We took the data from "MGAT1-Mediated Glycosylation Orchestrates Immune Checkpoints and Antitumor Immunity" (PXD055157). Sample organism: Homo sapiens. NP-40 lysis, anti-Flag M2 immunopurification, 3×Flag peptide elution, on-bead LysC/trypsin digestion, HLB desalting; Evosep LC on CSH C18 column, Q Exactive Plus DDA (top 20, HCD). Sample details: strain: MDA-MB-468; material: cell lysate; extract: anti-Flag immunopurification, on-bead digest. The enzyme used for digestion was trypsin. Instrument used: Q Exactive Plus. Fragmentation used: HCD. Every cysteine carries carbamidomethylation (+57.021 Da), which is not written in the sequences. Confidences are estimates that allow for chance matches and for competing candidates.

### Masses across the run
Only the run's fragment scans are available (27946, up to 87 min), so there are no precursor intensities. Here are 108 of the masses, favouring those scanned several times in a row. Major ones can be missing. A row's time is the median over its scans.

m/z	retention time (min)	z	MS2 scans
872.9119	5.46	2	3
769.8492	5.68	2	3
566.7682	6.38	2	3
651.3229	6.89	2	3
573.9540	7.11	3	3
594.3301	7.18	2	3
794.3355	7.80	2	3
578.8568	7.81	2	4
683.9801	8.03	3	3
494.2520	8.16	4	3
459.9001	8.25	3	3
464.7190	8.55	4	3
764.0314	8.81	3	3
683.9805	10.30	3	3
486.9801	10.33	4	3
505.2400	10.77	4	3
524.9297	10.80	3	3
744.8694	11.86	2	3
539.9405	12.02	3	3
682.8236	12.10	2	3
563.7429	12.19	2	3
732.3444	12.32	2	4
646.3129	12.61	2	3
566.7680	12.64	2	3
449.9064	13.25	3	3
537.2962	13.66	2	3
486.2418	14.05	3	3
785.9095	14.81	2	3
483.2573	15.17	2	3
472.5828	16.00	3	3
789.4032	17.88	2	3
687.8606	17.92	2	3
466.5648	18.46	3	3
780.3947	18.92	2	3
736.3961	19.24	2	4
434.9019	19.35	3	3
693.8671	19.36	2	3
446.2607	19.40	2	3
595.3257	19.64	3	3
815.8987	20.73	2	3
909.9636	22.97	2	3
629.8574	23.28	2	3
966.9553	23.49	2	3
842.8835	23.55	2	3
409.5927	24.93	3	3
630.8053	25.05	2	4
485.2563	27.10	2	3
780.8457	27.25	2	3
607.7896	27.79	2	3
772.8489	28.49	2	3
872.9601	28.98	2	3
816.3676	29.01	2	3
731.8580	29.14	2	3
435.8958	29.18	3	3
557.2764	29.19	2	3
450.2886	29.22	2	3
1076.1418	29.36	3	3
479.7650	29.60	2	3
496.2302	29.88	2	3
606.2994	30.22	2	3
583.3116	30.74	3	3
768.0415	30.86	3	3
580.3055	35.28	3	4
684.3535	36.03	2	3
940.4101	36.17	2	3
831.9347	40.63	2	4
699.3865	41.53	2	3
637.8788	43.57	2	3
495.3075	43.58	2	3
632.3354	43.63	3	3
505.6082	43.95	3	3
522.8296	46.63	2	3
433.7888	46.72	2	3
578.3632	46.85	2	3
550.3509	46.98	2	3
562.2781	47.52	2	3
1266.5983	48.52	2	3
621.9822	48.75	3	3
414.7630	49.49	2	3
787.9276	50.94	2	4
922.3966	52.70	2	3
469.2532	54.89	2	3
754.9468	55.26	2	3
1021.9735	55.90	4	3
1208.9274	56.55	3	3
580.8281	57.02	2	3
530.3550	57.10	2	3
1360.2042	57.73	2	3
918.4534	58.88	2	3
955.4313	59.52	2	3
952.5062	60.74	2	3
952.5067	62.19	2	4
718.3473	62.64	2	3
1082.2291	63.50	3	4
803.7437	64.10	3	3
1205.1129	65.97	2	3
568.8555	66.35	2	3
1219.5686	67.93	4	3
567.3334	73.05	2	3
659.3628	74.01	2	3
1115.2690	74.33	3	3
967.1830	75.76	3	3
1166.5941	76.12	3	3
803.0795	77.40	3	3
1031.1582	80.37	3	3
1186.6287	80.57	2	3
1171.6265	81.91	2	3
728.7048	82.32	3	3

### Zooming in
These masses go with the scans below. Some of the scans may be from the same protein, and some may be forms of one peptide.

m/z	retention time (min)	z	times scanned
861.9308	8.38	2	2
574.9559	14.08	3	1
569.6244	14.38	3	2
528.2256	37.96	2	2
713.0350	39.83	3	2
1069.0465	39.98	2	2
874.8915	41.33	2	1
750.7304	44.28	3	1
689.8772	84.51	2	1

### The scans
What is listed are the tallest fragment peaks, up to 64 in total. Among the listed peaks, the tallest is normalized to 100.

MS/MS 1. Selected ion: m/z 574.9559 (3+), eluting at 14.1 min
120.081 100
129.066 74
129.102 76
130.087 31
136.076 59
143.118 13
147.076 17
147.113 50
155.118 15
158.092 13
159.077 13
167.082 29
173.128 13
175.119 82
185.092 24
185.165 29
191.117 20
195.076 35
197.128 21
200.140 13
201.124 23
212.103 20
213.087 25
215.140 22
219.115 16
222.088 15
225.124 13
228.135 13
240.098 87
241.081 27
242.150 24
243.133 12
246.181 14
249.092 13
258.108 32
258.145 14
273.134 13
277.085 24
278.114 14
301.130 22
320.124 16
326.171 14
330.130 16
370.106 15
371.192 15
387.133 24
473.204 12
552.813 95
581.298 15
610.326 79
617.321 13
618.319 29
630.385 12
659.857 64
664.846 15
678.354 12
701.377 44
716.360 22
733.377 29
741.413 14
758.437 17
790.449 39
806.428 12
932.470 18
Identified fragments: 175.12 [y1] | 790.45 [y6] | 552.81 [y9 2+] | 610.33 [y10 2+] | 659.86 [y11 2+] | 733.38 [y12 2+] | 258.11 [b2] | 158.09 [y1-NH3] | 701.38 [y12-CH4SO 2+] | 240.10 [b2-H2O] | 241.08 [b2-NH3] | 387.13 [b3-H2O] | 136.08 [Imm-Y]
Putative IDs: {"EQM(+15.99)VDASRPELLYR": "90%"}

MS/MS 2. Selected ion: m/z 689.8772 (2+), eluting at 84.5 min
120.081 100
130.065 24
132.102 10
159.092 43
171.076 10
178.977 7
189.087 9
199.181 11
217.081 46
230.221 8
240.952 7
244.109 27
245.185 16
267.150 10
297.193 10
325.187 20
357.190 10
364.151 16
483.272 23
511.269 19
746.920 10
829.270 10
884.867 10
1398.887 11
Identified fragments: 132.10 [y1] | 245.19 [y2] | 217.08 [b2] | 364.15 [b3] | 189.09 [a2] | 244.11 [int GW] | 325.19 [int PGLG] | 357.19 [int LGW] | 511.27 [int PGLGW] | 120.08 [Imm-F] | 159.09 [Imm-W]
Putative IDs: {"TDFFPGLGWLLL": "65%"}

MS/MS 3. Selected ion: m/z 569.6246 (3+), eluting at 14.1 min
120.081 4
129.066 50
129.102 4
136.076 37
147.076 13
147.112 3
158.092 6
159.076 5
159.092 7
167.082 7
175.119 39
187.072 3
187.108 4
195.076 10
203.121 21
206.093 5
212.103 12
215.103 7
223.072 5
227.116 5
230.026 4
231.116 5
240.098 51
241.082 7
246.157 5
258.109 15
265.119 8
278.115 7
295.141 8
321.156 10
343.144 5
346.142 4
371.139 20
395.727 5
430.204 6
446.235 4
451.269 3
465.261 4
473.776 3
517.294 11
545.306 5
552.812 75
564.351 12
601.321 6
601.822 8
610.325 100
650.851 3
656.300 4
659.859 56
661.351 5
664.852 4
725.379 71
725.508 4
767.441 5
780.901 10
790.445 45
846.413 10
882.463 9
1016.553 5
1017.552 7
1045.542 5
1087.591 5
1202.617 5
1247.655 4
Relative to scan 1, this peptide measures about 15.99 Da lighter. Shared peaks include scan 1's b2, y1, y6, y9 2+, y10 2+ and y11 2+. Moved by the same mass, divided by the ion's charge: scan 1's y12 2+ to 725.38.
Identified fragments: 175.12 [y1] | 451.27 [y3] | 564.35 [y4] | 790.45 [y6] | 395.73 [y6 2+] | 473.78 [y7 2+] | 517.29 [y8 2+] | 552.81 [y9 2+] | 610.33 [y10 2+] | 659.86 [y11 2+] | 725.38 [y12 2+] | 258.11 [b2] | 158.09 [y1-NH3] | 321.16 [y2-NH3] | 465.26 [y7-NH3 2+] | 1016.55 [y8-NH3] | 1087.59 [y9-NH3] | 1202.62 [y10-NH3] | 601.32 [y10-H2O 2+] | 650.85 [y11-H2O 2+] | 780.90 [y13-NH3 2+] | 240.10 [b2-H2O] | 241.08 [b2-NH3] | 371.14 [b3-H2O] | 159.08 [int AS] | 187.07 [int DA] | 187.11 [int VD-CO] | 203.12 [int MV-CO] | 215.10 [int VD] | 231.12 [int MV] | 346.14 [int MVD] | 430.20 [int DASR] | 136.08 [Imm-Y] | 601.82 [y10-H2O 2+ isotope]
Putative IDs: {"EQMVDASRPELLYR": "99%"}

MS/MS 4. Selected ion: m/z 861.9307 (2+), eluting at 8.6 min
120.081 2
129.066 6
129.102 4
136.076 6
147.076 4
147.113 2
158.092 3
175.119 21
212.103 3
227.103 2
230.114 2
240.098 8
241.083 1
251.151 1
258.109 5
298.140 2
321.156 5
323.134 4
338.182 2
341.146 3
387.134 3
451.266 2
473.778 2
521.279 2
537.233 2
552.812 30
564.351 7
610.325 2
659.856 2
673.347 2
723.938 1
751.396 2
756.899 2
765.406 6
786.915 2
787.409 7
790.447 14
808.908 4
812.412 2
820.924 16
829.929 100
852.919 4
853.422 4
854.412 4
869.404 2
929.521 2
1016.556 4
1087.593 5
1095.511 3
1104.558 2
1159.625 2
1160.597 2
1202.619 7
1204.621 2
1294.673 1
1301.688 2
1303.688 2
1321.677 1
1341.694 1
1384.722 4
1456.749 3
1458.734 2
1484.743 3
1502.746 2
Same neutral mass as scan 1, at another charge, but 5 min earlier. Recurring here: scan 1's b2, y1, y6, y9 2+, y10 2+ and y11 2+.
Identified fragments: 175.12 [y1] | 338.18 [y2] | 451.27 [y3] | 564.35 [y4] | 790.45 [y6] | 473.78 [y7 2+] | 552.81 [y9 2+] | 610.33 [y10 2+] | 659.86 [y11 2+] | 258.11 [b2] | 158.09 [y1-NH3] | 321.16 [y2-NH3] | 929.52 [y7-NH3] | 1016.56 [y8-NH3] | 1087.59 [y9-NH3] | 1202.62 [y10-NH3] | 1301.69 [y11-NH3] | 240.10 [b2-H2O] | 241.08 [b2-NH3] | 341.15 [b3-CH4SO] | 387.13 [b3-H2O] | 1095.51 [b10-CH4SO] | 1321.68 [b12-CH4SO] | 1484.74 [b13-CH4SO] | 230.11 [a2] | 829.93 [parent-CH4SO 2+] | 852.92 [parent-H2O 2+] | 853.42 [parent-NH3 2+] | 136.08 [Imm-Y]
Putative IDs: {"EQM(+15.99)VDASRPELLYR": "99%"}

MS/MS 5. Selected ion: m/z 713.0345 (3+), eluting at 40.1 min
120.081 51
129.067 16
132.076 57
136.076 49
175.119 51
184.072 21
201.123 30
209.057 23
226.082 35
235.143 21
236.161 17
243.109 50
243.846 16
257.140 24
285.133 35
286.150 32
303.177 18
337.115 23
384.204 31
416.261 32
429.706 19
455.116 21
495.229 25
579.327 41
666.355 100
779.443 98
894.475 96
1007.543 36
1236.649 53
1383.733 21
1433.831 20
Identified fragments: 175.12 [y1] | 303.18 [y2] | 416.26 [y3] | 579.33 [y4] | 666.36 [y5] | 779.44 [y6] | 894.48 [y7] | 1007.54 [y8] | 1236.65 [y10] | 1383.73 [y11] | 243.11 [b2] | 286.15 [y2-NH3] | 226.08 [b2-NH3] | 201.12 [int LS] | 257.14 [int HF-CO] | 285.13 [int HF] | 384.20 [int FVH] | 120.08 [Imm-F] | 136.08 [Imm-Y]
Putative IDs: {"NQQFVHFTQLDLSYLQR": "99%"}

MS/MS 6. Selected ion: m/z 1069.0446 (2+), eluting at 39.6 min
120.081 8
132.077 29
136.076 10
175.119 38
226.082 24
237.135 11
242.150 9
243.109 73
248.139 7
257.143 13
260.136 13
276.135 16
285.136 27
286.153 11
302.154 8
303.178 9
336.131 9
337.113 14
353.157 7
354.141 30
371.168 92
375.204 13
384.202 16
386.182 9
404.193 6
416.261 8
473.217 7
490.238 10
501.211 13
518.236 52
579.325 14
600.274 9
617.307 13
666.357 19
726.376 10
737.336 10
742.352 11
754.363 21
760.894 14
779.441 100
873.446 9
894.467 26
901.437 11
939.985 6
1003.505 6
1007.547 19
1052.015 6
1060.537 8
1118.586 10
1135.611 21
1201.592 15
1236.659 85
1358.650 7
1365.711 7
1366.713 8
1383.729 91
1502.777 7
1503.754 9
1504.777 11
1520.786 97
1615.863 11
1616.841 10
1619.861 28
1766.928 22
Same neutral mass as scan 5, in a different charge state and at about the same time. Recurring here: that scan's y3, y4, y5, y6, y7, y8, y10 and y11.
Identified fragments: 175.12 [y1] | 303.18 [y2] | 416.26 [y3] | 579.33 [y4] | 666.36 [y5] | 779.44 [y6] | 894.47 [y7] | 1007.55 [y8] | 1135.61 [y9] | 1236.66 [y10] | 1383.73 [y11] | 1520.79 [y12] | 760.89 [y12 2+] | 1619.86 [y13] | 1766.93 [y14] | 243.11 [b2] | 371.17 [b3] | 518.24 [b4] | 617.31 [b5] | 754.36 [b6] | 901.44 [b7] | 1358.65 [b11] | 286.15 [y2-NH3] | 1118.59 [y9-NH3] | 1365.71 [y11-H2O] | 1502.78 [y12-H2O] | 1503.75 [y12-NH3] | 1003.51 [y16-NH3 2+] | 226.08 [b2-NH3] | 353.16 [b3-H2O] | 354.14 [b3-NH3] | 501.21 [b4-NH3] | 600.27 [b5-NH3] | 737.34 [b6-NH3] | 490.24 [a4] | 1060.54 [parent-NH3 2+] | 237.14 [int VH] | 242.15 [int QL] | 248.14 [int QF-CO] | 276.14 [int QF] | 285.14 [int HF] | 375.20 [int QFV] | 384.20 [int FVH] | 386.18 [int HFT] | 404.19 [int QQF] | 120.08 [Imm-F] | 136.08 [Imm-Y] | 1366.71 [y11-H2O isotope]
Putative IDs: {"NQQFVHFTQLDLSYLQR": "99%"}

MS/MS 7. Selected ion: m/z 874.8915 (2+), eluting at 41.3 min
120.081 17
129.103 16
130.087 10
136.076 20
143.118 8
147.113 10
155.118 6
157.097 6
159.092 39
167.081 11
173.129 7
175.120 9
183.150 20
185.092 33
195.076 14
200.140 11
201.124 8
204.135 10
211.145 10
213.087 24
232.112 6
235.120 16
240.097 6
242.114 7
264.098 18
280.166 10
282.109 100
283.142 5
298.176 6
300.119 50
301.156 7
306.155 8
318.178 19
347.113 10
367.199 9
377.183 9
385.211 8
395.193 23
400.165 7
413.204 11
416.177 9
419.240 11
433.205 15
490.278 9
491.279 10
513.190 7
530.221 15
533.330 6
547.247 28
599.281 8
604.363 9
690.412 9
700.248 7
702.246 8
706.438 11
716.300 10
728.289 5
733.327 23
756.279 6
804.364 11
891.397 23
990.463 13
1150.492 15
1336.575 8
Identified fragments: 147.11 [y1] | 204.14 [y2] | 318.18 [y3] | 433.21 [y4] | 547.25 [y5] | 733.33 [y6] | 804.36 [y7] | 891.40 [y8] | 990.46 [y9] | 1150.49 [y10] | 1336.58 [y11] | 213.09 [b2] | 300.12 [b3] | 413.20 [b4] | 599.28 [b5] | 129.10 [y1-H2O] | 130.09 [y1-NH3] | 416.18 [y4-NH3] | 530.22 [y5-NH3] | 716.30 [y6-NH3] | 195.08 [b2-H2O] | 282.11 [b3-H2O] | 395.19 [b4-H2O] | 185.09 [a2] | 385.21 [a4] | 173.13 [int SL-CO] | 201.12 [int SL] | 280.17 [int PSL-H2O] | 298.18 [int PSL] | 159.09 [Imm-W]
Putative IDs: {"DPSLWCVSAWNDNGK": "99%"}

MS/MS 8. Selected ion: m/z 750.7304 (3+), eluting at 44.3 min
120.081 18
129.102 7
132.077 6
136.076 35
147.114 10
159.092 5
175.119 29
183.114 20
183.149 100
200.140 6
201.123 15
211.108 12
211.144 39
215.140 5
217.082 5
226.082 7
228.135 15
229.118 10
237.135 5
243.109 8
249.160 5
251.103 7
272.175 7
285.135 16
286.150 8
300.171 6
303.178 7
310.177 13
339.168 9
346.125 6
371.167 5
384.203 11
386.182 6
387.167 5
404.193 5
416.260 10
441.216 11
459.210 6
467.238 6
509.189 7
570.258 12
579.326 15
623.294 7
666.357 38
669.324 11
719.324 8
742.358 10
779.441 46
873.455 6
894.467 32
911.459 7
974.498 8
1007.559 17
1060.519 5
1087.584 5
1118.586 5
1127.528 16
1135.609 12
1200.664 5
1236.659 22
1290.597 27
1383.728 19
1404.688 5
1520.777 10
Compared with scan 5, this peptide measures about 113.09 Da heavier. The peaks in common include that scan's y3, y4, y5, y6, y7, y8, y10 and y11.
Identified fragments: 175.12 [y1] | 303.18 [y2] | 416.26 [y3] | 579.33 [y4] | 666.36 [y5] | 779.44 [y6] | 894.47 [y7] | 1007.56 [y8] | 1135.61 [y9] | 1236.66 [y10] | 1383.73 [y11] | 1520.78 [y12] | 228.14 [b2] | 974.50 [b16 2+] | 286.15 [y2-NH3] | 1118.59 [y9-NH3] | 211.11 [b2-NH3] | 339.17 [b3-NH3] | 200.14 [a2] | 183.11 [int LS-H2O] | 201.12 [int LS] | 229.12 [int LD] | 237.14 [int VH] | 243.11 [int NQ] | 251.10 [int SY] | 285.14 [int HF] | 371.17 [int NQQ] | 384.20 [int FVH] | 386.18 [int HFT] | 404.19 [int QQF] | 120.08 [Imm-F] | 136.08 [Imm-Y]
Putative IDs: {"LNQQFVHFTQLDLSYLQR": "99%"}

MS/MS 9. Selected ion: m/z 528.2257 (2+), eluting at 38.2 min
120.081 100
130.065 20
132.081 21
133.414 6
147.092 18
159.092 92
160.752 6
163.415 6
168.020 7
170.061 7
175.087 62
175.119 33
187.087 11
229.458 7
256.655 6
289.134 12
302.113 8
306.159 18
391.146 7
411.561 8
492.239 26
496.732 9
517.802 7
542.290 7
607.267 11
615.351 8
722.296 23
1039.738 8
Identified fragments: 175.12 [y1] | 306.16 [y2] | 492.24 [y3] | 607.27 [y4] | 722.30 [y5] | 289.13 [y2-NH3] | 302.11 [int WD] | 120.08 [Imm-F] | 159.09 [Imm-W]
Putative IDs: {"FWDDWMR": "99%"}

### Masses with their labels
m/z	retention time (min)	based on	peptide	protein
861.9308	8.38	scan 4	EQM(+15.99)VDASRPELLYR	MGAT1
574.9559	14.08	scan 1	EQM(+15.99)VDASRPELLYR	MGAT1
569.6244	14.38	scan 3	EQMVDASRPELLYR	MGAT1
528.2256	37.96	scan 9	FWDDWMR	MGAT1
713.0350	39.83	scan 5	NQQFVHFTQLDLSYLQR	MGAT1
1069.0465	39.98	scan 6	NQQFVHFTQLDLSYLQR	MGAT1
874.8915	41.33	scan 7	DPSLWCVSAWNDNGK	MGAT1
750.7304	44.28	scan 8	LNQQFVHFTQLDLSYLQR	MGAT1
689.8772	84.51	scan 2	TDFFPGLGWLLL (uncertain)	MGAT1, if the peptide is right

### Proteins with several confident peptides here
- Scans 1, 3, 4, 5, 6, 7, 8 and 9: 5 peptides of Alpha-1,3-mannosyl-glycoprotein 2-beta-N-acetylglucosaminyltransferase (MGAT1, P26572). These scans cover residues 232-260, 287-293 and 334-351 of its 445 residues. Scan 2 may belong here too.